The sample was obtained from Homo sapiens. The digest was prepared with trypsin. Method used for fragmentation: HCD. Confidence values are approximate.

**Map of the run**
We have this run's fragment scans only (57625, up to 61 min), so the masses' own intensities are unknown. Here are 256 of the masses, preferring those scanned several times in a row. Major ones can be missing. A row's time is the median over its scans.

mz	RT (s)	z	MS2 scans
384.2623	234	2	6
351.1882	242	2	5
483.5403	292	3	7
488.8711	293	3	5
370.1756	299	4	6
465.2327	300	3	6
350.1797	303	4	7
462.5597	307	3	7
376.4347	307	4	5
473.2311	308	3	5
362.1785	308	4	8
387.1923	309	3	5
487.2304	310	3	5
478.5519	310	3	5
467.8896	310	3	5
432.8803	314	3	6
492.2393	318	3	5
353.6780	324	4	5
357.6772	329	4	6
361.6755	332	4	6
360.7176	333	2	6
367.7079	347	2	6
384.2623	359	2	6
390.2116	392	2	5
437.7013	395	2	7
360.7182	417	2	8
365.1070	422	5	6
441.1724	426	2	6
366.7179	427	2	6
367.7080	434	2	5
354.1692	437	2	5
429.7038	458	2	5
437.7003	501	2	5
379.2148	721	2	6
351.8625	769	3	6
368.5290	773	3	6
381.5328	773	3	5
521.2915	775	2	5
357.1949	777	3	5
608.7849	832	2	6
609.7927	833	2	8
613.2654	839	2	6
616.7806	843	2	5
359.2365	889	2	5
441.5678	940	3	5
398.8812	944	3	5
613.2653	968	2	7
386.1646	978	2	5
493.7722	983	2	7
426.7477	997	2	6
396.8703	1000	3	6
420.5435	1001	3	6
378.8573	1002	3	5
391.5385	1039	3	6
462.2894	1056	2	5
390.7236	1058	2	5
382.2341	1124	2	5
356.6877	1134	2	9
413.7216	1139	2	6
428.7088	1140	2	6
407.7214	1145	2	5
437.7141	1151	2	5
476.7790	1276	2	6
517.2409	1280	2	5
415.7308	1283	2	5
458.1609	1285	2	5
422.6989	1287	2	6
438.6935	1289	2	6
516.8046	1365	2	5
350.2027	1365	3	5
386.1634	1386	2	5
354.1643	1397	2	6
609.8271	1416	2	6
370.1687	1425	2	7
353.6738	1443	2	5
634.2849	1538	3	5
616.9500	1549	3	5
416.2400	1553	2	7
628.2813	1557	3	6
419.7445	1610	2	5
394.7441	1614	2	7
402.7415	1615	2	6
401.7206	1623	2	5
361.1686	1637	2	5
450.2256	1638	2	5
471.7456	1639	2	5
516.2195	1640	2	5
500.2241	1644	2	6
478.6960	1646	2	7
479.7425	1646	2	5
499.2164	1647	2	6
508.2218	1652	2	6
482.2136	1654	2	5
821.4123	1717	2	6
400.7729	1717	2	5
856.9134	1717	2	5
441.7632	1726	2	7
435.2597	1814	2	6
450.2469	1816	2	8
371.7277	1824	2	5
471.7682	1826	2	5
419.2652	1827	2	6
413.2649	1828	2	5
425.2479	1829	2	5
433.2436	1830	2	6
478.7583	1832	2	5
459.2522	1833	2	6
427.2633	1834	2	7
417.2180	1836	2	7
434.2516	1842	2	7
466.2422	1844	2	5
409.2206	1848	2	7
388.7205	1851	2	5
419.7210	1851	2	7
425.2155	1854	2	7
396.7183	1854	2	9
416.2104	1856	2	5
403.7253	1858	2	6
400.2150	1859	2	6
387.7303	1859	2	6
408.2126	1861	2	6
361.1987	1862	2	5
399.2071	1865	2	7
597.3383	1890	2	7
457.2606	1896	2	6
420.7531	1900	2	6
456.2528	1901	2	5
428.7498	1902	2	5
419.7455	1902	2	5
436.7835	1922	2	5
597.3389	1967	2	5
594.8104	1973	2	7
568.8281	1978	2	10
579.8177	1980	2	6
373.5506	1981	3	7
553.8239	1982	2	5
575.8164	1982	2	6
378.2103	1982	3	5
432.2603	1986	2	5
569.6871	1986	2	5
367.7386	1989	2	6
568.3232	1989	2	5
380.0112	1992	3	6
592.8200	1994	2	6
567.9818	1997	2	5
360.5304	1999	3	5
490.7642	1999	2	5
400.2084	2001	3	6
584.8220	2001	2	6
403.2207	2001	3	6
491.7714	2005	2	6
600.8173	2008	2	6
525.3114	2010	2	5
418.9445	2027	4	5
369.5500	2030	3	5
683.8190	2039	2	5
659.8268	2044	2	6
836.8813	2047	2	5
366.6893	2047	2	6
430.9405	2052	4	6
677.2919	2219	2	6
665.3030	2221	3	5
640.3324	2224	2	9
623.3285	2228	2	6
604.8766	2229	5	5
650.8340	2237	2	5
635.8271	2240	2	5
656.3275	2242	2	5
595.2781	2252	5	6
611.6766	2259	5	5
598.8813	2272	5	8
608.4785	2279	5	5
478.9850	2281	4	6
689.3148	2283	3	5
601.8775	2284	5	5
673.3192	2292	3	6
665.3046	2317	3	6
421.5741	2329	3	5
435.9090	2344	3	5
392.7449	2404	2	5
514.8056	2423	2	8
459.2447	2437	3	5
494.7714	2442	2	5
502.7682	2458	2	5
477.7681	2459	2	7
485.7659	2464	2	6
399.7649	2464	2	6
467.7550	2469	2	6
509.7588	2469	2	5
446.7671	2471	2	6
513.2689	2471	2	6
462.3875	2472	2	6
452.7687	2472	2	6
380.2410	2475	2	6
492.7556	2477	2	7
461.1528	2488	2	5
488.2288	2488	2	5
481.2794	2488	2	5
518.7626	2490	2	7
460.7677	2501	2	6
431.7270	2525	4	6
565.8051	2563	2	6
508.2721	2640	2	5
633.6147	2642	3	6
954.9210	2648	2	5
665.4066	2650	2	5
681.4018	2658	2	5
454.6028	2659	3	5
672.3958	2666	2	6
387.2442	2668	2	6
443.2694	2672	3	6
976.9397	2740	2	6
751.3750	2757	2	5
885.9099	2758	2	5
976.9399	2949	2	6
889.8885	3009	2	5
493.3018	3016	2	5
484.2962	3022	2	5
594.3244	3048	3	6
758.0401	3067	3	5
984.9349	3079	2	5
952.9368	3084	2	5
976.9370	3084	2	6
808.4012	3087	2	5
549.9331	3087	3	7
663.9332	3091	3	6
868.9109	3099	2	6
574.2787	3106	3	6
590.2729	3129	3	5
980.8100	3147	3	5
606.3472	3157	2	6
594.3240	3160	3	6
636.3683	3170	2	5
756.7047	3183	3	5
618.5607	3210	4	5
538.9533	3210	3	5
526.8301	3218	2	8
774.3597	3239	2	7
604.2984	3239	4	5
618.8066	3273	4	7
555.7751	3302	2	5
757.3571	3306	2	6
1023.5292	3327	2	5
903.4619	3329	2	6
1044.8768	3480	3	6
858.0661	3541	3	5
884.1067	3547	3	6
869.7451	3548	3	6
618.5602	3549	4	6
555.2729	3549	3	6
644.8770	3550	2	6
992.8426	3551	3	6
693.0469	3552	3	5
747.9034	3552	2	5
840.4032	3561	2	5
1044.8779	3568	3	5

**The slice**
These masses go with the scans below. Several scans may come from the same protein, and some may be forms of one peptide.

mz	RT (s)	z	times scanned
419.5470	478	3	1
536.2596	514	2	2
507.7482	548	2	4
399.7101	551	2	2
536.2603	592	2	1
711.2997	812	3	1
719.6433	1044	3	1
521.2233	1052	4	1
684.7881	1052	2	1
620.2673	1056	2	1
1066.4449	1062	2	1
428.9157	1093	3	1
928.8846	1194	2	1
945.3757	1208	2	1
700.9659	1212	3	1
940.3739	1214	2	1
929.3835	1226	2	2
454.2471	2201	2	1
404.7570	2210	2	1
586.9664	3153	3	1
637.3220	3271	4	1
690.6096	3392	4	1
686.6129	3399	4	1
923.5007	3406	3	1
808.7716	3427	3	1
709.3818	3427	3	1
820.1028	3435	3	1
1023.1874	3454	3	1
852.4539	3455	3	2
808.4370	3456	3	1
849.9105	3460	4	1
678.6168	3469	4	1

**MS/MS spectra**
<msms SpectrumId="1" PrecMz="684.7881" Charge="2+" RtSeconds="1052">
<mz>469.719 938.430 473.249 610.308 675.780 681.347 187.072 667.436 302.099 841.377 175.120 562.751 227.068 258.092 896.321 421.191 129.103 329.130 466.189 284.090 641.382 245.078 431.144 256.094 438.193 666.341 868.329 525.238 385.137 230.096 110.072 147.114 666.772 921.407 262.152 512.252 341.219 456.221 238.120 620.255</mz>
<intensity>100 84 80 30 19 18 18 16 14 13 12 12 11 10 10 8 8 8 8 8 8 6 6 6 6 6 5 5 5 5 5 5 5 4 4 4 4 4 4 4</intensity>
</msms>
Proposed peptide: EDGEPC(+57.02)AHPNSR [99%]
From: Phosphoenolpyruvate carboxykinase, cytosolic [GTP] (PCK1, P35558)
Fragment annotation: 175.120 = y1; 262.152 = y2; 473.249 = y4; 610.308 = y5; 681.347 = y6; 841.377 = y7; 421.191 = y7(2+); 938.430 = y8; 469.719 = y8(2+); 562.751 = y10(2+); 245.078 = b2; 302.099 = b3; 431.144 = b4; 896.321 = b8; 456.221 = y4-NH3; 921.407 = y8-NH3; 525.238 = y9-H2O(2+); 227.068 = b2-H2O; 284.090 = b3-H2O; 868.329 = a8; 675.780 = precursor-H2O(2+); 187.072 = internal GE; 230.096 = internal PC(+57.02)-CO; 258.092 = internal PC(+57.02); 329.130 = internal PC(+57.02)A; 466.189 = internal PC(+57.02)AH; 110.072 = immonium H

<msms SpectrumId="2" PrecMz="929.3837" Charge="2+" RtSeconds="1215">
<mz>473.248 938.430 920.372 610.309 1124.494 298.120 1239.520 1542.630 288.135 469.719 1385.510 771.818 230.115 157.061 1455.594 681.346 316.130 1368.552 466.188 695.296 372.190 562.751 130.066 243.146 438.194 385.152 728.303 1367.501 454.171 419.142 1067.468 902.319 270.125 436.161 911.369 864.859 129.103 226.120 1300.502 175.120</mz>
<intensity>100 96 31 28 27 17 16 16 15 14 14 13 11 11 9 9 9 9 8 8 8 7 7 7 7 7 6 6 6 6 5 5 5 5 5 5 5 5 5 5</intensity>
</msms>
Against scan 1, the neutral mass is about 489.19 Da heavier. Recurring here: that scan's y1, y4, y5, y6, y8, y8(2+) and y10(2+). Shifted by that mass: scan 1's b8 to 1385.510 (b12 here).
Proposed peptide: EWSSEDGEPC(+57.02)AHPNSR [99%]
From: Phosphoenolpyruvate carboxykinase, cytosolic [GTP] (PCK1, P35558)
Fragment annotation: 175.120 = y1; 473.248 = y4; 610.309 = y5; 681.346 = y6; 938.430 = y8; 469.719 = y8(2+); 1067.468 = y9; 1124.494 = y10; 562.751 = y10(2+); 1239.520 = y11; 1455.594 = y13; 728.303 = y13(2+); 1542.630 = y14; 771.818 = y14(2+); 864.859 = y15(2+); 316.130 = b2; 1385.510 = b12; 298.120 = b2-H2O; 385.152 = b3-H2O; 902.319 = b8-H2O; 1367.501 = b12-H2O; 288.135 = a2; 920.372 = precursor-H2O(2+); 419.142 = internal SSED; 466.188 = internal PC(+57.02)AH

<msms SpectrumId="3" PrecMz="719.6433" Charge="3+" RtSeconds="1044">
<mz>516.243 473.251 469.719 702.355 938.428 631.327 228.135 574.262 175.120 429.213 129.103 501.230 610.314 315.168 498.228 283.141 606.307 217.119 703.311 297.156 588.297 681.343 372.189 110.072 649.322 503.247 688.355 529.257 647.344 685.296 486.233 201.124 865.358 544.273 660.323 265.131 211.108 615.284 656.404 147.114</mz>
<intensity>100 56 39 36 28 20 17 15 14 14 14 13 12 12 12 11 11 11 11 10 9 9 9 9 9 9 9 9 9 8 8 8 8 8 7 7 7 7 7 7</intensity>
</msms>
Proposed peptide: NK(+57.02)EWSSEDGEPC(+57.02)AHPNSR [25%]; else (+57.02)-NKEWSSEDGEPC(+57.02)AHPNSR [15%]
From: Phosphoenolpyruvate carboxykinase, cytosolic [GTP] (PCK1, P35558), if the peptide is right
Fragment annotation for the first candidate: 175.120 = y1; 473.251 = y4; 610.314 = y5; 681.343 = y6; 938.428 = y8; 469.719 = y8(2+); 429.213 = b3; 615.284 = b4; 283.141 = b2-NH3; 685.296 = b5-NH3; 110.072 = immonium H

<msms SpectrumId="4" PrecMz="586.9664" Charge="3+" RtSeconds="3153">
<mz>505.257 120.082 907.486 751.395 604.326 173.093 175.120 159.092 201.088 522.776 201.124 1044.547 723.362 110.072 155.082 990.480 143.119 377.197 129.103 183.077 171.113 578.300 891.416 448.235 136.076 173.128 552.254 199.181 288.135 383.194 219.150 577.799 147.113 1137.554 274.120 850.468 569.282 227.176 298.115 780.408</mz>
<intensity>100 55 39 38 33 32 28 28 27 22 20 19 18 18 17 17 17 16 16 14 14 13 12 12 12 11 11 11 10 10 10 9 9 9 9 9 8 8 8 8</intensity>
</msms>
Proposed peptide: EALSWQHGVFVGAAMR [99%]
From: Phosphoenolpyruvate carboxykinase, cytosolic [GTP] (PCK1, P35558)
Fragment annotation: 175.120 = y1; 377.197 = y3; 448.235 = y4; 505.257 = y5; 604.326 = y6; 751.395 = y7; 850.468 = y8; 907.486 = y9; 1044.547 = y10; 522.776 = y10(2+); 723.362 = y13(2+); 201.088 = b2; 183.077 = b2-H2O; 383.194 = b4-H2O; 891.416 = b8-H2O; 990.480 = b9-H2O; 1137.554 = b10-H2O; 173.093 = a2; 173.128 = internal LS-CO; 201.124 = internal LS; 274.120 = internal SW; 110.072 = immonium H; 120.082 = immonium F; 159.092 = immonium W

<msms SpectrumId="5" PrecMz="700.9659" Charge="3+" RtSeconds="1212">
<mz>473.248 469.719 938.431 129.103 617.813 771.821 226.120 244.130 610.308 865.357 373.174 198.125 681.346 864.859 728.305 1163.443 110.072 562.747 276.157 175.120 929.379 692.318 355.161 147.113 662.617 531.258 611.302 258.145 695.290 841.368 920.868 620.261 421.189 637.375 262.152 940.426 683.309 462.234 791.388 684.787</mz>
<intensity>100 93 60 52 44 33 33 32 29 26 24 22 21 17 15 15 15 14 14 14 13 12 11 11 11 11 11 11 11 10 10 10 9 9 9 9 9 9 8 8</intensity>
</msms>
Compared with scan 2, this peptide measures about 243.12 Da heavier. Shared peaks include that scan's y5, y6, y8, y8(2+), y10(2+), y13(2+), y14(2+) and y15(2+).
Proposed peptide: N(+0.98)KEWSSEDGEPC(+57.02)AHPNSR [99%]
From: Phosphoenolpyruvate carboxykinase, cytosolic [GTP] (PCK1, P35558)
Fragment annotation: 175.120 = y1; 262.152 = y2; 473.248 = y4; 610.308 = y5; 681.346 = y6; 841.368 = y7; 421.189 = y7(2+); 938.431 = y8; 469.719 = y8(2+); 562.747 = y10(2+); 620.261 = y11(2+); 684.787 = y12(2+); 728.305 = y13(2+); 771.821 = y14(2+); 864.859 = y15(2+); 929.379 = y16(2+); 662.617 = y17(3+); 244.130 = b2; 373.174 = b3; 1163.443 = b10; 920.868 = y16-NH3(2+); 226.120 = b2-H2O; 355.161 = b3-H2O; 695.290 = precursor-NH3(3+); 258.145 = internal KE; 531.258 = internal KEWS; 110.072 = immonium H; 865.357 = y15(2+) isotope

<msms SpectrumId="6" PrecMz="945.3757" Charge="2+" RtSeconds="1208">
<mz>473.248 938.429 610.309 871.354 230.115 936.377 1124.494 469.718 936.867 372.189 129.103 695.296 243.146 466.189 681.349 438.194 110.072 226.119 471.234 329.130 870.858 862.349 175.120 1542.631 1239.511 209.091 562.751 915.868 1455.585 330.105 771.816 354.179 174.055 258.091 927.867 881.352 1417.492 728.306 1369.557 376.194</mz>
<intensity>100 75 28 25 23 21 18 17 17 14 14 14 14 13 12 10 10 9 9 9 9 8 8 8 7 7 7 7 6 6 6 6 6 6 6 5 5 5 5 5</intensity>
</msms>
Compared with scan 2, the neutral mass is about 31.98 Da heavier. Recurring here: that scan's y8(2+), y10, y10(2+), y11, y13, y13(2+), y14 and y14(2+). Moved by the same mass: scan 2's b12 to 1417.492.
Proposed peptide: EW(+31.99)SSEDGEPC(+57.02)AHPNSR [90%]
From: Phosphoenolpyruvate carboxykinase, cytosolic [GTP] (PCK1, P35558)
Fragment annotation: 175.120 = y1; 376.194 = y3; 473.248 = y4; 610.309 = y5; 681.349 = y6; 938.429 = y8; 469.718 = y8(2+); 1124.494 = y10; 562.751 = y10(2+); 1239.511 = y11; 1455.585 = y13; 728.306 = y13(2+); 1542.631 = y14; 771.816 = y14(2+); 1417.492 = b12; 330.105 = b2-H2O; 936.377 = precursor-H2O(2+); 936.867 = precursor-NH3(2+); 258.091 = internal PC(+57.02); 329.130 = internal PC(+57.02)A; 466.189 = internal PC(+57.02)AH; 110.072 = immonium H

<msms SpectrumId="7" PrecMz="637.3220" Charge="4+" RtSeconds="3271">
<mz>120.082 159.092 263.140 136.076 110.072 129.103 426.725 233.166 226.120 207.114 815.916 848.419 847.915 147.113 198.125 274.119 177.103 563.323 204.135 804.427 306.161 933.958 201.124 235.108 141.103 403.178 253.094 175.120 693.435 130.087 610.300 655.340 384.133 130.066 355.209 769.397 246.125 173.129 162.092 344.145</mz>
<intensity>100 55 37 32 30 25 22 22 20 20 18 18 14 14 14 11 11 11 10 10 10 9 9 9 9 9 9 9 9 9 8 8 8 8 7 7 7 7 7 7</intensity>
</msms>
Proposed peptide: GK(+57.02)IIMHDPFAM(+15.99)RPFFGYNFGK [30%]
From: Phosphoenolpyruvate carboxykinase, cytosolic [GTP] (PCK1, P35558), if the peptide is right
Fragment annotation: 147.113 = y1; 204.135 = y2; 847.915 = y14(2+); 426.725 = b7(2+); 129.103 = y1-H2O; 130.087 = y1-NH3; 815.916 = y14-CH4SO(2+); 226.120 = b2-NH3; 384.133 = internal MHD; 110.072 = immonium H; 120.082 = immonium F; 136.076 = immonium Y; 848.419 = y14(2+) isotope

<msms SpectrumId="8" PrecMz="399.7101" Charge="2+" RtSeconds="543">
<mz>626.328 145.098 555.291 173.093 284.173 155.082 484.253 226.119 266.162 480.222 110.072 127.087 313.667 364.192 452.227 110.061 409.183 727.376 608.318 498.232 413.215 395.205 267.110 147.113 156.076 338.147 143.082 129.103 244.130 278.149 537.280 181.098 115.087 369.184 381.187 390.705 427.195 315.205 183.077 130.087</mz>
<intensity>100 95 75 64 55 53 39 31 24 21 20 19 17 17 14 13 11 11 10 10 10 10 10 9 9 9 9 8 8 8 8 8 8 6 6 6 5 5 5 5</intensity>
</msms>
Proposed peptide: ATAAAEHK [99%]
From: Phosphoenolpyruvate carboxykinase, cytosolic [GTP] (PCK1, P35558)
Fragment annotation: 147.113 = y1; 284.173 = y2; 413.215 = y3; 484.253 = y4; 555.291 = y5; 278.149 = y5(2+); 626.328 = y6; 313.667 = y6(2+); 727.376 = y7; 364.192 = y7(2+); 173.093 = b2; 244.130 = b3; 129.103 = y1-H2O; 130.087 = y1-NH3; 266.162 = y2-H2O; 395.205 = y3-H2O; 537.280 = y5-H2O; 608.318 = y6-H2O; 155.082 = b2-H2O; 226.119 = b3-H2O; 145.098 = a2; 390.705 = precursor-H2O(2+); 115.087 = internal AA-CO; 143.082 = internal AA; 267.110 = internal EH; 338.147 = internal AEH; 409.183 = internal AAEH; 110.072 = immonium H

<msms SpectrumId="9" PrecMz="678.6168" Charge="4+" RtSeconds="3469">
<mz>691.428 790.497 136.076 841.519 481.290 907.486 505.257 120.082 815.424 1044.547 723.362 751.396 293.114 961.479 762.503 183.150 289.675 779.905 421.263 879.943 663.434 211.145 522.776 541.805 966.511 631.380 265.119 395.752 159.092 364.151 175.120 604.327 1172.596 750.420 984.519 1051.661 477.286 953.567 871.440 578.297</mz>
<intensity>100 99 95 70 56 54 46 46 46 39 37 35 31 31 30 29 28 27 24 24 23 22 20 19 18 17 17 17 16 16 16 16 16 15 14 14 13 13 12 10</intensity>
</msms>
Compared with scan 4, the neutral mass is about 952.56 Da heavier. Shared peaks include scan 4's y1, y5, y6, y7, y9, y10, y10(2+) and y13(2+).
Proposed peptide: RPAGVPLVYEALSWQHGVFVGAAMR [99%]
From: Phosphoenolpyruvate carboxykinase, cytosolic [GTP] (PCK1, P35558)
Fragment annotation: 175.120 = y1; 505.257 = y5; 604.327 = y6; 751.396 = y7; 907.486 = y9; 1044.547 = y10; 522.776 = y10(2+); 1172.596 = y11; 723.362 = y13(2+); 779.905 = y14(2+); 815.424 = y15(2+); 879.943 = y16(2+); 961.479 = y17(2+); 481.290 = b5; 289.675 = b6(2+); 691.428 = b7; 790.497 = b8; 395.752 = b8(2+); 953.567 = b9; 477.286 = b9(2+); 541.805 = b10(2+); 578.297 = y11-NH3(2+); 663.434 = a7; 762.503 = a8; 183.150 = internal PL-CO; 211.145 = internal PL; 265.119 = internal YE-CO; 293.114 = internal YE; 364.151 = internal YEA; 120.082 = immonium F; 136.076 = immonium Y; 159.092 = immonium W

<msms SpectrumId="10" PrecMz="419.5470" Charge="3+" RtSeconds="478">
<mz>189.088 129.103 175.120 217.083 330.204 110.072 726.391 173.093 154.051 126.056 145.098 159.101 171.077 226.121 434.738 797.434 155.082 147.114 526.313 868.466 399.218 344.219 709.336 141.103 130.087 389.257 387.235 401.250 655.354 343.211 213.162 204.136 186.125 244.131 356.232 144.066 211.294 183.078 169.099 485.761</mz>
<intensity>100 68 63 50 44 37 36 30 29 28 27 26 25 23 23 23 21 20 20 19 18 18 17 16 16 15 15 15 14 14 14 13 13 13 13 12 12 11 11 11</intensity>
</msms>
Proposed peptide: SEATAAAEHK(+57.02)GK [85%]; else SEATAAAEH(+57.02)KGK [5%]
From: Phosphoenolpyruvate carboxykinase, cytosolic [GTP] (PCK1, P35558)
Fragment annotation for the first candidate: 147.114 = y1; 204.136 = y2; 389.257 = y3; 526.313 = y4; 655.354 = y5; 726.391 = y6; 797.434 = y7; 399.218 = y7(2+); 868.466 = y8; 434.738 = y8(2+); 217.083 = b2; 129.103 = y1-H2O; 130.087 = y1-NH3; 186.125 = y2-H2O; 189.088 = a2; 145.098 = internal AT-CO; 155.082 = internal AT-H2O; 173.093 = internal AT; 226.121 = internal ATA-H2O; 244.131 = internal ATA; 110.072 = immonium H

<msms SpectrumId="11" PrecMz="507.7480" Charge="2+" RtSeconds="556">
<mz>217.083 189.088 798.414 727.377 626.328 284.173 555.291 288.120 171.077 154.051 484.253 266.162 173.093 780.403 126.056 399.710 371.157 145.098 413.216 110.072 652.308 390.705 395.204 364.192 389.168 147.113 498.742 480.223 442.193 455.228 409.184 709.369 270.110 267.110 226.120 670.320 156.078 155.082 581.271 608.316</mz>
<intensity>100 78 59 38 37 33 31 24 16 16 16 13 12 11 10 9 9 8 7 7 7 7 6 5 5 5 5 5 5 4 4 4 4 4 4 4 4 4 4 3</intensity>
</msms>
Against scan 8, the neutral mass is about 216.08 Da heavier. Recurring here: that scan's y1, y2, y3, y4, y5, y6, y7 and y7(2+). Shifted by that mass: that scan's b2 to 389.168 (b4 here).
Proposed peptide: SEATAAAEHK [99%]
From: Phosphoenolpyruvate carboxykinase, cytosolic [GTP] (PCK1, P35558)
Fragment annotation: 147.113 = y1; 284.173 = y2; 413.216 = y3; 484.253 = y4; 555.291 = y5; 626.328 = y6; 727.377 = y7; 364.192 = y7(2+); 798.414 = y8; 399.710 = y8(2+); 217.083 = b2; 288.120 = b3; 389.168 = b4; 266.162 = y2-H2O; 395.204 = y3-H2O; 608.316 = y6-H2O; 709.369 = y7-H2O; 780.403 = y8-H2O; 390.705 = y8-H2O(2+); 455.228 = y9-H2O(2+); 270.110 = b3-H2O; 371.157 = b4-H2O; 442.193 = b5-H2O; 189.088 = a2; 498.742 = precursor-H2O(2+); 145.098 = internal AT-CO; 155.082 = internal AT-H2O; 173.093 = internal AT; 267.110 = internal EH; 409.184 = internal AAEH; 110.072 = immonium H

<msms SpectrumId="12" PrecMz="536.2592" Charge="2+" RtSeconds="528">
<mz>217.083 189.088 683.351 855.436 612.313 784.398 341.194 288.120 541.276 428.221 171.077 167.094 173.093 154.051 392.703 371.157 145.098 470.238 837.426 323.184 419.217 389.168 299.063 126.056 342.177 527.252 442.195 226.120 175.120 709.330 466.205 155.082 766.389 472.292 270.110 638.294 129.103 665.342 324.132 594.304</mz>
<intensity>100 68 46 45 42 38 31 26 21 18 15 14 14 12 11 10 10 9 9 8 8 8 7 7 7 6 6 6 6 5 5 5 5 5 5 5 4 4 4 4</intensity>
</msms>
Compared with scan 11, this peptide measures about 57.02 Da heavier. Shared peaks include scan 11's b2, b3 and b4. Moved by the same mass: that scan's y2 to 341.194, y3 to 470.238, y4 to 541.276, y5 to 612.313, y6 to 683.351.
Proposed peptide: SEATAAAEH(+57.02)K [75%]
From: Phosphoenolpyruvate carboxykinase, cytosolic [GTP] (PCK1, P35558), if the peptide is right
Fragment annotation: 341.194 = y2; 470.238 = y3; 541.276 = y4; 612.313 = y5; 683.351 = y6; 342.177 = y6(2+); 784.398 = y7; 392.703 = y7(2+); 855.436 = y8; 428.221 = y8(2+); 217.083 = b2; 288.120 = b3; 389.168 = b4; 129.103 = y1-H2O; 323.184 = y2-H2O; 594.304 = y5-H2O; 665.342 = y6-H2O; 766.389 = y7-H2O; 837.426 = y8-H2O; 419.217 = y8-H2O(2+); 270.110 = b3-H2O; 371.157 = b4-H2O; 442.195 = b5-H2O; 189.088 = a2; 527.252 = precursor-H2O(2+); 145.098 = internal AT-CO; 155.082 = internal AT-H2O; 173.093 = internal AT; 324.132 = internal EH(+57.02); 466.205 = internal AAEH(+57.02)

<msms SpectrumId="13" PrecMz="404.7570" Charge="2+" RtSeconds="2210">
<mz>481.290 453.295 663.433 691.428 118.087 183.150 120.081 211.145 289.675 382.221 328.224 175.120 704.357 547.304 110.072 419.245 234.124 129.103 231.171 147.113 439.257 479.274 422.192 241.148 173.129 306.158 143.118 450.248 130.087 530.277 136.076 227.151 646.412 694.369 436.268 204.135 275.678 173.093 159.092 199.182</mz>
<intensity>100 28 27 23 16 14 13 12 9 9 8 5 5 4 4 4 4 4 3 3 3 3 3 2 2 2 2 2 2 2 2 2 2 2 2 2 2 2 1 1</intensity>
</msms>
Against scan 9, the neutral mass is about 1902.94 Da lighter. Recurring here: scan 9's b5, b6(2+) and b7.
Proposed peptide: RPAGVPLV [95%]
From: Phosphoenolpyruvate carboxykinase, cytosolic [GTP] (PCK1, P35558)
Fragment annotation: 118.087 = y1; 231.171 = y2; 328.224 = y3; 382.221 = b4; 481.290 = b5; 241.148 = b5(2+); 289.675 = b6(2+); 691.428 = b7; 453.295 = a5; 663.433 = a7; 183.150 = internal PL-CO; 211.145 = internal PL

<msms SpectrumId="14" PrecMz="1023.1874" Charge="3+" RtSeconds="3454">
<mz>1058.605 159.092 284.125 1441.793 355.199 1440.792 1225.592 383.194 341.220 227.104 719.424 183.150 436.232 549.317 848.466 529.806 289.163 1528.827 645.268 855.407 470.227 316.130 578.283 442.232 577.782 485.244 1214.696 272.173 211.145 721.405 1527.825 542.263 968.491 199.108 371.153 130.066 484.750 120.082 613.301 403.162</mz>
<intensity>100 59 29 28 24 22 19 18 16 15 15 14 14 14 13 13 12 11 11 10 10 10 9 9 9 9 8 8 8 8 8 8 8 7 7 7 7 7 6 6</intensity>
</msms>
Proposed peptide: TPASQC(+57.02)PIIDAAWESPEGVPIEGIIFGGR [99%]
From: Phosphoenolpyruvate carboxykinase, cytosolic [GTP] (PCK1, P35558)
Fragment annotation: 289.163 = y3; 436.232 = y4; 549.317 = y5; 719.424 = y7; 848.466 = y8; 1058.605 = y10; 529.806 = y10(2+); 1214.696 = y12; 1440.792 = y14; 1527.825 = y15; 199.108 = b2; 645.268 = b6; 855.407 = b8; 968.491 = b9; 1225.592 = b12; 183.150 = internal PI-CO; 211.145 = internal PI; 227.104 = internal PE; 284.125 = internal PEG; 316.130 = internal WE; 383.194 = internal PEGV; 403.162 = internal WES; 120.082 = immonium F; 159.092 = immonium W; 1441.793 = y14 isotope; 1528.827 = y15 isotope

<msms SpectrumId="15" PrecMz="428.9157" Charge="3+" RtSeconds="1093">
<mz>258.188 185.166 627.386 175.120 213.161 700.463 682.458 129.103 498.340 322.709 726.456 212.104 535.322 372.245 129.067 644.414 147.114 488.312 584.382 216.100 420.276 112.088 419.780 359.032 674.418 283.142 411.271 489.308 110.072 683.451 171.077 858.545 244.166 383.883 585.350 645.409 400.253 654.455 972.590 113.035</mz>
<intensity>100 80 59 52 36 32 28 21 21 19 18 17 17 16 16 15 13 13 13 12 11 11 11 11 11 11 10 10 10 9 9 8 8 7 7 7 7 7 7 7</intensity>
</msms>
Proposed peptide: TNPNAIK(+57.02)TIQK [40%]
From: Phosphoenolpyruvate carboxykinase, cytosolic [GTP] (PCK1, P35558), if the peptide is right
Fragment annotation: 147.114 = y1; 489.308 = y4; 674.418 = y5; 858.545 = y7; 972.590 = y8; 535.322 = y9(2+); 216.100 = b2; 129.103 = y1-H2O

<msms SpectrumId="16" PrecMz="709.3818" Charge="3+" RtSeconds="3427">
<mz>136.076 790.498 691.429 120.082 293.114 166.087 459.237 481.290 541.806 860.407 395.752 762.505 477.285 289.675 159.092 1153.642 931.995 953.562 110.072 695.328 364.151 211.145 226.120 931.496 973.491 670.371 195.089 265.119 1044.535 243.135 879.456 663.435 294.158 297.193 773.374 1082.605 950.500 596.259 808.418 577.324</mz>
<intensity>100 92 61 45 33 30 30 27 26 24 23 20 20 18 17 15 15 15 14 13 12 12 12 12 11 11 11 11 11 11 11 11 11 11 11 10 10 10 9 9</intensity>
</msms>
Relative to scan 9, the neutral mass is about 585.31 Da lighter. The peaks in common include that scan's b5, b6(2+), b7, b8, b8(2+), b9, b9(2+) and b10(2+). Shifted by that mass: that scan's y7 to 166.087 (y1 here), y10 to 459.237 (y4 here).
Proposed peptide: RPAGVPLVYEALSWQHGVF [99%]
From: Phosphoenolpyruvate carboxykinase, cytosolic [GTP] (PCK1, P35558)
Fragment annotation: 166.087 = y1; 459.237 = y4; 773.374 = y6; 860.407 = y7; 973.491 = y8; 1044.535 = y9; 481.290 = b5; 289.675 = b6(2+); 691.429 = b7; 790.498 = b8; 395.752 = b8(2+); 953.562 = b9; 477.285 = b9(2+); 1082.605 = b10; 541.806 = b10(2+); 1153.642 = b11; 577.324 = b11(2+); 931.496 = b17(2+); 663.435 = a7; 762.505 = a8; 195.089 = internal HG; 211.145 = internal PL; 226.120 = internal PAG; 265.119 = internal YE-CO; 293.114 = internal YE; 294.158 = internal HGV; 364.151 = internal YEA; 110.072 = immonium H; 120.082 = immonium F; 136.076 = immonium Y; 159.092 = immonium W; 931.995 = b17(2+) isotope

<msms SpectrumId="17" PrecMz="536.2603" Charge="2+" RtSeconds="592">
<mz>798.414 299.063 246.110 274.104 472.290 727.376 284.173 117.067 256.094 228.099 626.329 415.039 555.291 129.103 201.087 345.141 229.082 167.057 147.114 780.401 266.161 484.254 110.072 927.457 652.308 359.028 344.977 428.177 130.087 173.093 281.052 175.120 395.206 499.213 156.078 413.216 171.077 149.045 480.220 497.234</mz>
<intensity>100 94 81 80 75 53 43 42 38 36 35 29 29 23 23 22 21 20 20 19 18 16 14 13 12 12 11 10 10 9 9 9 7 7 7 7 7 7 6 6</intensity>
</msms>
Relative to scan 11, this peptide measures about 57.02 Da heavier. Recurring here: scan 11's y1, y2, y3, y4, y5, y6, y7 and y8. Moved by the same mass: scan 11's b2 to 274.104, b3 to 345.141.
Proposed peptide: (+57.02)-SEATAAAEHK [85%]
From: Phosphoenolpyruvate carboxykinase, cytosolic [GTP] (PCK1, P35558)
Fragment annotation: 147.114 = y1; 284.173 = y2; 413.216 = y3; 484.254 = y4; 555.291 = y5; 626.329 = y6; 727.376 = y7; 798.414 = y8; 927.457 = y9; 274.104 = b2; 345.141 = b3; 129.103 = y1-H2O; 130.087 = y1-NH3; 266.161 = y2-H2O; 395.206 = y3-H2O; 780.401 = y8-H2O; 256.094 = b2-H2O; 428.177 = b4-H2O; 499.213 = b5-H2O; 117.067 = a1; 246.110 = a2; 173.093 = internal AT; 201.087 = internal EA; 110.072 = immonium H

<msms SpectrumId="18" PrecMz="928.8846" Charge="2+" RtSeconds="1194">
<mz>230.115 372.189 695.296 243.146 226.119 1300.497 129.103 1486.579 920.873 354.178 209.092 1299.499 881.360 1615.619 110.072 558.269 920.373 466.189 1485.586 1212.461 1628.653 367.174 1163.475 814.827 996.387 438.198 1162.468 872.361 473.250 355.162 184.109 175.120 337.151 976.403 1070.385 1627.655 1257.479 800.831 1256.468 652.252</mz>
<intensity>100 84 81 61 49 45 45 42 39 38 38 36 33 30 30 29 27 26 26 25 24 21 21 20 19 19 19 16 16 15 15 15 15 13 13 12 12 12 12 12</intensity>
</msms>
Proposed peptide: NKEWSSEDGEPC(+57.02)AHPN [99%]
From: Phosphoenolpyruvate carboxykinase, cytosolic [GTP] (PCK1, P35558)
Fragment annotation: 230.115 = y2; 367.174 = y3; 695.296 = y6; 881.360 = y8; 996.387 = y9; 1212.461 = y11; 1299.499 = y12; 1485.586 = y13; 243.146 = b2; 372.189 = b3; 558.269 = b4; 976.403 = b8; 1162.468 = b10; 1627.655 = b14; 226.119 = b2-NH3; 354.178 = b3-H2O; 355.162 = b3-NH3; 920.373 = precursor-NH3(2+); 466.189 = internal PC(+57.02)AH; 110.072 = immonium H; 920.873 = precursor-NH3(2+) isotope; 1163.475 = b10 isotope; 1300.497 = y12 isotope; 1486.579 = y13 isotope

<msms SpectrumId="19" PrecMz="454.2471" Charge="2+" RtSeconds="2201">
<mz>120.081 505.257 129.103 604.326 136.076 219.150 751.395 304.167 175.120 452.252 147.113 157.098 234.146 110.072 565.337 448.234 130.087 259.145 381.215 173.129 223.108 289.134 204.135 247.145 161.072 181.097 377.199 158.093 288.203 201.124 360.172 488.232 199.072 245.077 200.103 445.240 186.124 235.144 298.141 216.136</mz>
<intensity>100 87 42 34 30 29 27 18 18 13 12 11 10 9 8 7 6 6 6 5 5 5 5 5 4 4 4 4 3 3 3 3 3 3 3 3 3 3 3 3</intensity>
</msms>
Relative to scan 4, the neutral mass is about 851.40 Da lighter. Recurring here: that scan's y1, y3, y4, y5, y6 and y7.
Proposed peptide: GVFVGAAMR [99%]
From: Phosphoenolpyruvate carboxykinase, cytosolic [GTP] (PCK1, P35558)
Fragment annotation: 175.120 = y1; 377.199 = y3; 448.234 = y4; 505.257 = y5; 604.326 = y6; 751.395 = y7; 157.098 = b2; 304.167 = b3; 158.093 = y1-NH3; 289.134 = y2-NH3; 360.172 = y3-NH3; 488.232 = y5-NH3; 129.103 = a2; 445.240 = precursor-H2O(2+); 200.103 = internal GAA; 219.150 = internal VF-CO; 247.145 = internal VF; 120.081 = immonium F

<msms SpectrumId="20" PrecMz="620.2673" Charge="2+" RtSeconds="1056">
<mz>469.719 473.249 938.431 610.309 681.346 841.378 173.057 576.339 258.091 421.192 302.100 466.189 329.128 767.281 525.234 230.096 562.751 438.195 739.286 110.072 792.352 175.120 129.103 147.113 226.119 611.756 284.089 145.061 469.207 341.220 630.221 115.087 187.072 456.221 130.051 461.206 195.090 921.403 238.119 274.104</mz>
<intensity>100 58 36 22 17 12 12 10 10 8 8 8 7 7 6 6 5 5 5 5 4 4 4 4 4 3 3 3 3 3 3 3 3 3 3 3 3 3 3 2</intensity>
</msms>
Against scan 1, this peptide measures about 129.04 Da lighter. The peaks in common include scan 1's y4, y5, y6, y7, y7(2+), y8, y8(2+) and y10(2+). Moved by the same mass: scan 1's b3 to 173.057 (b2 here), b4 to 302.100 (b3 here), b8 to 767.281 (b7 here).
Proposed peptide: DGEPC(+57.02)AHPNSR [99%]
From: Phosphoenolpyruvate carboxykinase, cytosolic [GTP] (PCK1, P35558)
Fragment annotation: 175.120 = y1; 473.249 = y4; 610.309 = y5; 681.346 = y6; 841.378 = y7; 421.192 = y7(2+); 938.431 = y8; 469.719 = y8(2+); 562.751 = y10(2+); 173.057 = b2; 302.100 = b3; 630.221 = b6; 767.281 = b7; 456.221 = y4-NH3; 921.403 = y8-NH3; 461.206 = y8-NH3(2+); 525.234 = y9-H2O(2+); 284.089 = b3-H2O; 145.061 = a2; 274.104 = a3; 739.286 = a7; 611.756 = precursor-NH3(2+); 187.072 = internal GE; 230.096 = internal PC(+57.02)-CO; 258.091 = internal PC(+57.02); 329.128 = internal PC(+57.02)A; 466.189 = internal PC(+57.02)AH; 110.072 = immonium H

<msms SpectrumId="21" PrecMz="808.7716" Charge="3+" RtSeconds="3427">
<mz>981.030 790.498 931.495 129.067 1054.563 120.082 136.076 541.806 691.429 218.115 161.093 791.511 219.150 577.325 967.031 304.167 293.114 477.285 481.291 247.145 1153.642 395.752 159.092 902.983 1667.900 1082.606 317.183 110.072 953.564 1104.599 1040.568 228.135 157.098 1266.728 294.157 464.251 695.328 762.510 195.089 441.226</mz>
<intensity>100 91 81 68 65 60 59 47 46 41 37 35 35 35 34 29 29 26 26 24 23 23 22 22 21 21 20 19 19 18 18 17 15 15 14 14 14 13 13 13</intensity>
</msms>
Against scan 9, this peptide measures about 287.15 Da lighter. Recurring here: that scan's b5, b7, b8, b8(2+), b9, b9(2+) and b10(2+). Moved by the same mass: that scan's y5 to 218.115 (y3 here), y6 to 317.183 (y4 here), y7 to 464.251 (y5 here).
Proposed peptide: RPAGVPLVYEALSWQHGVFVGAA [99%]
From: Phosphoenolpyruvate carboxykinase, cytosolic [GTP] (PCK1, P35558)
Fragment annotation: 161.093 = y2; 218.115 = y3; 317.183 = y4; 464.251 = y5; 481.291 = b5; 691.429 = b7; 790.498 = b8; 395.752 = b8(2+); 953.564 = b9; 477.285 = b9(2+); 1082.606 = b10; 541.806 = b10(2+); 1153.642 = b11; 577.325 = b11(2+); 1266.728 = b12; 1667.900 = b15; 902.983 = b16(2+); 931.495 = b17(2+); 981.030 = b18(2+); 1054.563 = b19(2+); 129.067 = internal AG; 157.098 = internal GV; 195.089 = internal HG; 219.150 = internal VF-CO; 228.135 = internal AGV; 247.145 = internal VF; 293.114 = internal YE; 294.157 = internal HGV; 304.167 = internal GVF; 441.226 = internal HGVF; 110.072 = immonium H; 120.082 = immonium F; 136.076 = immonium Y; 159.092 = immonium W

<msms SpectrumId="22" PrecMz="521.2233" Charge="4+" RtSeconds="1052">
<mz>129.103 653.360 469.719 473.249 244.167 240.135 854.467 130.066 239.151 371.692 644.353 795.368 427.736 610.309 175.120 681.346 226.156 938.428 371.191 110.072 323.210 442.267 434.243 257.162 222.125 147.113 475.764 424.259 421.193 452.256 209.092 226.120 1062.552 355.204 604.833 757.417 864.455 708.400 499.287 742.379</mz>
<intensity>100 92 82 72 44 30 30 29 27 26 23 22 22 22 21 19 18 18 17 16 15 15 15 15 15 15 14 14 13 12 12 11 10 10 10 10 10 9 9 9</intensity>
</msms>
Proposed peptide: NKEWS(-18.01)SEDGEPC(+57.02)AHPNSR [10%]; else NKEWSS(-18.01)EDGEPC(+57.02)AHPNSR [10%]; else NKEWSSED(-18.01)GEPC(+57.02)AHPNSR [10%]
From: Phosphoenolpyruvate carboxykinase, cytosolic [GTP] (PCK1, P35558), if the peptide is right
Fragment annotation for the first candidate: 175.120 = y1; 473.249 = y4; 610.309 = y5; 681.346 = y6; 421.193 = y7(2+); 938.428 = y8; 469.719 = y8(2+); 226.120 = b2-NH3; 110.072 = immonium H

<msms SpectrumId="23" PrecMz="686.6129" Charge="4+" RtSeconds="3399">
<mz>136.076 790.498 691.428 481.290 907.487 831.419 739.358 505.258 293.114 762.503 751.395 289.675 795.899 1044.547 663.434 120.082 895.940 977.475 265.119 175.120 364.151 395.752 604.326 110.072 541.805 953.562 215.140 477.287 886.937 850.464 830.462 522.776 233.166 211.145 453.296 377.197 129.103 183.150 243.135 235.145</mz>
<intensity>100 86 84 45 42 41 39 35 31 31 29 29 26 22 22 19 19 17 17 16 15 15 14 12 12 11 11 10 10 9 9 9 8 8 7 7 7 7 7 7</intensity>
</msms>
Compared with scan 9, this peptide measures about 31.98 Da heavier. Shared peaks include scan 9's b10(2+), y1, y5, y6, y7, y9, y10 and y10(2+). Shifted by that mass, divided by the ion's charge: that scan's y13(2+) to 739.358, y14(2+) to 795.899, y15(2+) to 831.419, y16(2+) to 895.940, y17(2+) to 977.475.
Proposed peptide: RPAGVPLVYEALSW(+31.99)QHGVFVGAAMR [85%]
From: Phosphoenolpyruvate carboxykinase, cytosolic [GTP] (PCK1, P35558)
Fragment annotation: 175.120 = y1; 377.197 = y3; 505.258 = y5; 604.326 = y6; 751.395 = y7; 850.464 = y8; 907.487 = y9; 1044.547 = y10; 522.776 = y10(2+); 739.358 = y13(2+); 795.899 = y14(2+); 831.419 = y15(2+); 895.940 = y16(2+); 977.475 = y17(2+); 481.290 = b5; 289.675 = b6(2+); 691.428 = b7; 790.498 = b8; 395.752 = b8(2+); 953.562 = b9; 477.287 = b9(2+); 541.805 = b10(2+); 886.937 = y16-H2O(2+); 453.296 = a5; 663.434 = a7; 762.503 = a8; 183.150 = internal PL-CO; 211.145 = internal PL; 265.119 = internal YE-CO; 293.114 = internal YE; 364.151 = internal YEA; 110.072 = immonium H; 120.082 = immonium F; 136.076 = immonium Y

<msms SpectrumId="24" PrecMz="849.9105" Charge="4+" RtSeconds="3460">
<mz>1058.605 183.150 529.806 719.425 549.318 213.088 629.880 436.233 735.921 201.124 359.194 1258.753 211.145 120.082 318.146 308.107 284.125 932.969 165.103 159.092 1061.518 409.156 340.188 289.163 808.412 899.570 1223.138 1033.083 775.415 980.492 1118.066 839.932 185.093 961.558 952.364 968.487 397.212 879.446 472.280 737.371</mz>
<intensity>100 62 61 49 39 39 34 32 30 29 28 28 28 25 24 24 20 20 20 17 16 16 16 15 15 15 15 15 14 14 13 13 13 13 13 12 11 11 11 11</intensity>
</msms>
Relative to scan 14, the neutral mass is about 329.07 Da heavier. Recurring here: that scan's y3, y4, y5, y7, y10 and y10(2+).
Proposed peptide: FC(+57.02)TPASQC(+57.02)PIIDAAWESPEGVPIEGIIFGGR with a sodium ion in place of a proton (+21.982 Da) (unlocalised) [90%]
From: Phosphoenolpyruvate carboxykinase, cytosolic [GTP] (PCK1, P35558)
Fragment annotation: 289.163 = y3; 436.233 = y4; 549.318 = y5; 719.425 = y7; 961.558 = y9; 1058.605 = y10; 529.806 = y10(2+); 775.415 = y15(2+); 839.932 = y16(2+); 932.969 = y17(2+); 968.487 = y18(2+); 1061.518 = y20(2+); 1118.066 = y21(2+); 1223.138 = y23(2+); 308.107 = b2; 409.156 = b3; 952.364 = b8; 472.280 = y9-H2O(2+); 183.150 = internal PI-CO; 185.093 = internal SP; 211.145 = internal PI; 340.188 = internal PIE; 397.212 = internal PIEG; 120.082 = immonium F; 159.092 = immonium W

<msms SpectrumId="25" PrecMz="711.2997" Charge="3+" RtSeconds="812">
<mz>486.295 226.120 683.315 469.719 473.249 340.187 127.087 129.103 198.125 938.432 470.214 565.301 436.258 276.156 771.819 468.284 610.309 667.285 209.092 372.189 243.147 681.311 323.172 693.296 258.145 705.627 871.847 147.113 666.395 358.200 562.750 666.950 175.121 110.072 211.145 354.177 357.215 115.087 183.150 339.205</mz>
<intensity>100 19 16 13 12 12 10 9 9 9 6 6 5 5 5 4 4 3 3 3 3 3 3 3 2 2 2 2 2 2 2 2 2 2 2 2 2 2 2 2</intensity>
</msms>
Proposed peptide: NKEW(+31.99)SSEDGEPC(+57.02)AHPNSR [40%]
From: Phosphoenolpyruvate carboxykinase, cytosolic [GTP] (PCK1, P35558), if the peptide is right
Fragment annotation: 175.121 = y1; 473.249 = y4; 610.309 = y5; 938.432 = y8; 469.719 = y8(2+); 562.750 = y10(2+); 771.819 = y14(2+); 243.147 = b2; 372.189 = b3; 871.847 = y15-H2O(2+); 226.120 = b2-NH3; 354.177 = b3-H2O; 705.627 = precursor-NH3(3+); 110.072 = immonium H

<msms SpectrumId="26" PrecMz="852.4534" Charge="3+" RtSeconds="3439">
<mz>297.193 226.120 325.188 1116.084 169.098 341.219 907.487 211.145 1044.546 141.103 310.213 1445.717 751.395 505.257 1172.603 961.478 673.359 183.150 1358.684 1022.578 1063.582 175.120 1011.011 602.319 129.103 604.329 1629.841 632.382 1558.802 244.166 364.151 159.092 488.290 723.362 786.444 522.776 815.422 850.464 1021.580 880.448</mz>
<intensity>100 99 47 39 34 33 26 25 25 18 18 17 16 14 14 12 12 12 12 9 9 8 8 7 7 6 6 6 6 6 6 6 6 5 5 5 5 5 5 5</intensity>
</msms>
Relative to scan 9, this peptide measures about 156.10 Da lighter. Shared peaks include scan 9's y7, y9, y10, y10(2+), y11, y13(2+), y15(2+) and y17(2+). Moved by the same mass: scan 9's b5 to 325.188 (b4 here).
Proposed peptide: PAGVPLVYEALSWQHGVFVGAAMR [99%]
From: Phosphoenolpyruvate carboxykinase, cytosolic [GTP] (PCK1, P35558)
Fragment annotation: 175.120 = y1; 505.257 = y5; 604.329 = y6; 751.395 = y7; 850.464 = y8; 907.487 = y9; 1044.546 = y10; 522.776 = y10(2+); 1172.603 = y11; 1358.684 = y12; 1445.717 = y13; 723.362 = y13(2+); 1558.802 = y14; 1629.841 = y15; 815.422 = y15(2+); 961.478 = y17(2+); 1011.011 = y18(2+); 1116.084 = y20(2+); 169.098 = b2; 226.120 = b3; 325.188 = b4; 141.103 = a2; 297.193 = a4; 183.150 = internal PL-CO; 211.145 = internal PL; 310.213 = internal VPL; 364.151 = internal YEA; 602.319 = internal PLVYE; 673.359 = internal PLVYEA; 159.092 = immonium W

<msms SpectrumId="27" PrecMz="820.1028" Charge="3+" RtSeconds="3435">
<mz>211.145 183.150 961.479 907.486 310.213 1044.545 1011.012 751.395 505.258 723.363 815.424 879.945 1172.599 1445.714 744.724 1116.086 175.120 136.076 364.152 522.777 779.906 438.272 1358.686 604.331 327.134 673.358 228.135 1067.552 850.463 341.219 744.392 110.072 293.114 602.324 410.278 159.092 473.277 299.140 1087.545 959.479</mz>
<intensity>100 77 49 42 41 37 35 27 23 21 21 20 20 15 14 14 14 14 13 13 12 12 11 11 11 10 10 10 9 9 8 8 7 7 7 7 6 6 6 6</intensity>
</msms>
Relative to scan 26, this peptide measures about 97.05 Da lighter. Shared peaks include scan 26's y11, y12, y13, y13(2+), y15(2+), y17(2+), y18(2+) and y20(2+). Moved by the same mass: scan 26's b4 to 228.135 (b3 here).
Proposed peptide: AGVPLVYEALSWQHGVFVGAAMR [99%]
From: Phosphoenolpyruvate carboxykinase, cytosolic [GTP] (PCK1, P35558)
Fragment annotation: 175.120 = y1; 505.258 = y5; 604.331 = y6; 751.395 = y7; 850.463 = y8; 907.486 = y9; 1044.545 = y10; 522.777 = y10(2+); 1172.599 = y11; 1358.686 = y12; 1445.714 = y13; 723.363 = y13(2+); 779.906 = y14(2+); 815.424 = y15(2+); 879.945 = y16(2+); 961.479 = y17(2+); 1011.012 = y18(2+); 1067.552 = y19(2+); 1116.086 = y20(2+); 744.392 = y20(3+); 228.135 = b3; 438.272 = b5; 410.278 = a5; 183.150 = internal PL-CO; 211.145 = internal PL; 293.114 = internal YE; 310.213 = internal VPL; 364.152 = internal YEA; 473.277 = internal PLVY; 602.324 = internal PLVYE; 673.358 = internal PLVYEA; 110.072 = immonium H; 136.076 = immonium Y; 159.092 = immonium W; 744.724 = y20(3+) isotope

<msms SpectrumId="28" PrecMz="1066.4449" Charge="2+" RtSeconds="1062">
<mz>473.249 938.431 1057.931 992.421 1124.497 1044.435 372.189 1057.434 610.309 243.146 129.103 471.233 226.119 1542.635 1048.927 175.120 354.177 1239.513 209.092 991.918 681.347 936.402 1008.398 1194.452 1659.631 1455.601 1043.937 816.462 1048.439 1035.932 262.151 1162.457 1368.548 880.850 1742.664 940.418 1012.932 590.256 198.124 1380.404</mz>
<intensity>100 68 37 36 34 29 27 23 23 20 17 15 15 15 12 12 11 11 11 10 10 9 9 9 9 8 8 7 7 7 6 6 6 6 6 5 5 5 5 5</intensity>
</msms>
Relative to scan 6, the neutral mass is about 242.14 Da heavier. The peaks in common include that scan's y4, y5, y6, y8, y10, y11, y13 and y14. Shifted by that mass: that scan's b12 to 1659.631 (b14 here).
Proposed peptide: NKEW(+31.99)SSEDGEPC(+57.02)AHPNSR [90%]
From: Phosphoenolpyruvate carboxykinase, cytosolic [GTP] (PCK1, P35558)
Fragment annotation: 175.120 = y1; 262.151 = y2; 473.249 = y4; 610.309 = y5; 681.347 = y6; 938.431 = y8; 1124.497 = y10; 1239.513 = y11; 1368.548 = y12; 1455.601 = y13; 1542.635 = y14; 880.850 = y15(2+); 243.146 = b2; 372.189 = b3; 590.256 = b4; 1008.398 = b8; 1194.452 = b10; 1659.631 = b14; 1742.664 = y15-H2O; 226.119 = b2-NH3; 354.177 = b3-H2O; 1057.434 = precursor-H2O(2+); 1057.931 = precursor-NH3(2+)

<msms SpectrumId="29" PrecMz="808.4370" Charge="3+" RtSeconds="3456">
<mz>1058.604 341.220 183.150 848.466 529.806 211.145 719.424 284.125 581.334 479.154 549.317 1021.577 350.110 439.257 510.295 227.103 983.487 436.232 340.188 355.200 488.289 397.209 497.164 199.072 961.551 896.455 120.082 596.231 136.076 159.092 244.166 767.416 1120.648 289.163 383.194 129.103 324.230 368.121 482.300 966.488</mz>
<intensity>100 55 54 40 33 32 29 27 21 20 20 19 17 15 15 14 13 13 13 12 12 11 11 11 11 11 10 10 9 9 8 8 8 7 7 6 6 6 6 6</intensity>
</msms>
Relative to scan 14, the neutral mass is about 644.25 Da lighter. Shared peaks include scan 14's y3, y4, y5, y7, y8, y10 and y10(2+). Shifted by that mass: scan 14's b12 to 581.334 (b6 here).
Proposed peptide: PIIDAAWESPEGVPIEGIIFGGR [90%]
From: Phosphoenolpyruvate carboxykinase, cytosolic [GTP] (PCK1, P35558)
Fragment annotation: 289.163 = y3; 436.232 = y4; 549.317 = y5; 719.424 = y7; 848.466 = y8; 961.551 = y9; 1058.604 = y10; 529.806 = y10(2+); 211.145 = b2; 324.230 = b3; 439.257 = b4; 510.295 = b5; 581.334 = b6; 767.416 = b7; 896.455 = b8; 983.487 = b9; 183.150 = a2; 482.300 = a5; 227.103 = internal PE; 284.125 = internal PEG; 340.188 = internal PIE; 383.194 = internal PEGV; 397.209 = internal PIEG; 120.082 = immonium F; 159.092 = immonium W

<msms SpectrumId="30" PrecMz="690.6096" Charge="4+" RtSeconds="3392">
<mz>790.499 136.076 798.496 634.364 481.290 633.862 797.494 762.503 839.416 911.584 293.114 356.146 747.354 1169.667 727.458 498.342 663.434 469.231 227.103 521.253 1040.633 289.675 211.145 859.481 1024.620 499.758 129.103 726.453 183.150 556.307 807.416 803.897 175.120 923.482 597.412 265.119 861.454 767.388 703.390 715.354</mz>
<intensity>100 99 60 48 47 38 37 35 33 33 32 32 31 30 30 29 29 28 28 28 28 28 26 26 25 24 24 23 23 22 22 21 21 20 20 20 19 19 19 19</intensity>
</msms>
Proposed peptide: RPAGVPLVYEALSW(+31.99)QHGVFVGAAM(+15.99)R [35%]
From: Phosphoenolpyruvate carboxykinase, cytosolic [GTP] (PCK1, P35558), if the peptide is right
Fragment annotation: 175.120 = y1; 521.253 = y5; 767.388 = y7; 923.482 = y9; 747.354 = y13(2+); 803.897 = y14(2+); 839.416 = y15(2+); 481.290 = b5; 289.675 = b6(2+); 790.499 = b8; 633.862 = b12(2+); 703.390 = y7-CH4SO; 859.481 = y9-CH4SO; 715.354 = y13-CH4SO(2+); 807.416 = y15-CH4SO(2+); 762.503 = a8; 136.076 = immonium Y; 634.364 = b12(2+) isotope

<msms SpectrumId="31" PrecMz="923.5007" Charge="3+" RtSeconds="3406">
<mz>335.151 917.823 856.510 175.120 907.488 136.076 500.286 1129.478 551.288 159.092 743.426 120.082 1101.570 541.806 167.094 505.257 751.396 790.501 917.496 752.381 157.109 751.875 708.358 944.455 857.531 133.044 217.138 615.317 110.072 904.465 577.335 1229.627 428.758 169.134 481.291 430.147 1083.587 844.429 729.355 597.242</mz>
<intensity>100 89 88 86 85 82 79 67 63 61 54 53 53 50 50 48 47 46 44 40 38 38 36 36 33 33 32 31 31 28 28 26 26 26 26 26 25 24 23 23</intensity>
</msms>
Proposed peptide: RPAGVPLVYEALSWQH(+57.02)GVFVGAAMR [40%]
From: Phosphoenolpyruvate carboxykinase, cytosolic [GTP] (PCK1, P35558), if the peptide is right
Fragment annotation: 175.120 = y1; 505.257 = y5; 751.396 = y7; 907.488 = y9; 1101.570 = y10; 551.288 = y10(2+); 1229.627 = y11; 615.317 = y11(2+); 708.358 = y12(2+); 751.875 = y13(2+); 481.291 = b5; 790.501 = b8; 541.806 = b10(2+); 157.109 = y1-H2O; 917.496 = precursor-H2O(3+); 917.823 = precursor-NH3(3+); 110.072 = immonium H; 120.082 = immonium F; 136.076 = immonium Y; 159.092 = immonium W; 752.381 = y13(2+) isotope

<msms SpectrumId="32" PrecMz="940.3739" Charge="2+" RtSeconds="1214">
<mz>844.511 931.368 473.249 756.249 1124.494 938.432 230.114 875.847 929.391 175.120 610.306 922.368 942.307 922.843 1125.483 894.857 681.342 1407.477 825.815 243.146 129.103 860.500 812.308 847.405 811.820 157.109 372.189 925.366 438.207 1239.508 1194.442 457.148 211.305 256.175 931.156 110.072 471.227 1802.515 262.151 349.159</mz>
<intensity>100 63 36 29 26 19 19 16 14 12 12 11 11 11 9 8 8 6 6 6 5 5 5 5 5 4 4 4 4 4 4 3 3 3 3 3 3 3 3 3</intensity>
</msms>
Compared with scan 2, the neutral mass is about 21.98 Da heavier. The peaks in common include that scan's y1, y4, y5, y6, y8, y10 and y11. Shifted by that mass: that scan's b12 to 1407.477.
Proposed peptide: EWSSEDGEPC(+57.02)AHPNSR plus a sodium ion in place of a proton (+21.982 Da), site not determined [90%]
From: Phosphoenolpyruvate carboxykinase, cytosolic [GTP] (PCK1, P35558)
Fragment annotation: 175.120 = y1; 262.151 = y2; 473.249 = y4; 610.306 = y5; 681.342 = y6; 938.432 = y8; 1124.494 = y10; 1239.508 = y11; 756.249 = b6; 942.307 = b8; 1407.477 = b12; 157.109 = y1-H2O; 931.368 = precursor-H2O(2+); 349.159 = internal HPN; 110.072 = immonium H

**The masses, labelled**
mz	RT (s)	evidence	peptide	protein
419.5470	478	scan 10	SEATAAAEHK(+57.02)GK (site uncertain)	PCK1
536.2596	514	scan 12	SEATAAAEH(+57.02)K (uncertain)	PCK1, if the peptide is right
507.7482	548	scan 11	SEATAAAEHK	PCK1
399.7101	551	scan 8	ATAAAEHK	PCK1
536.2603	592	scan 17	(+57.02)-SEATAAAEHK	PCK1
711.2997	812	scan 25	NKEW(+31.99)SSEDGEPC(+57.02)AHPNSR (only a guess)	PCK1, if the peptide is right
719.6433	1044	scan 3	NK(+57.02)EWSSEDGEPC(+57.02)AHPNSR (only a guess)	PCK1, if the peptide is right
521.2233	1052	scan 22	NKEWS(-18.01)SEDGEPC(+57.02)AHPNSR (only a guess)	PCK1, if the peptide is right
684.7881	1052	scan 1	EDGEPC(+57.02)AHPNSR	PCK1
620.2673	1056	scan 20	DGEPC(+57.02)AHPNSR	PCK1
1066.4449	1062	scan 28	NKEW(+31.99)SSEDGEPC(+57.02)AHPNSR	PCK1
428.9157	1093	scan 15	TNPNAIK(+57.02)TIQK (only a guess)	PCK1, if the peptide is right
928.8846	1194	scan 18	NKEWSSEDGEPC(+57.02)AHPN	PCK1
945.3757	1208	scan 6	EW(+31.99)SSEDGEPC(+57.02)AHPNSR	PCK1
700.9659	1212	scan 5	N(+0.98)KEWSSEDGEPC(+57.02)AHPNSR	PCK1
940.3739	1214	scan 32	EWSSEDGEPC(+57.02)AHPNSR with a sodium ion in place of a proton (+21.982 Da); the site is not settled	PCK1
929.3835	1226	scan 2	EWSSEDGEPC(+57.02)AHPNSR	PCK1
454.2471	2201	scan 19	GVFVGAAMR	PCK1
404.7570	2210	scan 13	RPAGVPLV	PCK1
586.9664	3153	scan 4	EALSWQHGVFVGAAMR	PCK1
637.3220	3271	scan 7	GK(+57.02)IIMHDPFAM(+15.99)RPFFGYNFGK (only a guess)	PCK1, if the peptide is right
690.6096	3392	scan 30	RPAGVPLVYEALSW(+31.99)QHGVFVGAAM(+15.99)R (only a guess)	PCK1, if the peptide is right
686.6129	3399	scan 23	RPAGVPLVYEALSW(+31.99)QHGVFVGAAMR	PCK1
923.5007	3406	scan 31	RPAGVPLVYEALSWQH(+57.02)GVFVGAAMR (only a guess)	PCK1, if the peptide is right
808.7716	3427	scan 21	RPAGVPLVYEALSWQHGVFVGAA	PCK1
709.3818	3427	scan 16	RPAGVPLVYEALSWQHGVF	PCK1
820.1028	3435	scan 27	AGVPLVYEALSWQHGVFVGAAMR	PCK1
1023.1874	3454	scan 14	TPASQC(+57.02)PIIDAAWESPEGVPIEGIIFGGR	PCK1
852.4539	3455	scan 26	PAGVPLVYEALSWQHGVFVGAAMR	PCK1
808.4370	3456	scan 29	PIIDAAWESPEGVPIEGIIFGGR	PCK1
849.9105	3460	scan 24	FC(+57.02)TPASQC(+57.02)PIIDAAWESPEGVPIEGIIFGGR plus a sodium ion in place of a proton (+21.982 Da), site not determined	PCK1
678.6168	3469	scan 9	RPAGVPLVYEALSWQHGVFVGAAMR	PCK1

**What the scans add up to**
- Scans 1, 2, 4, 5, 6, 8, 9, 10, 11, 13, 14, 16, 17, 18, 19, 20, 21, 23, 24, 26, 27, 28, 29 and 32: 19 peptides of Phosphoenolpyruvate carboxykinase, cytosolic [GTP] (PCK1, P35558). These scans cover residues 388-473 of its 622 residues. Scans 3, 7, 12, 15, 22, 25, 30 and 31 may belong here too.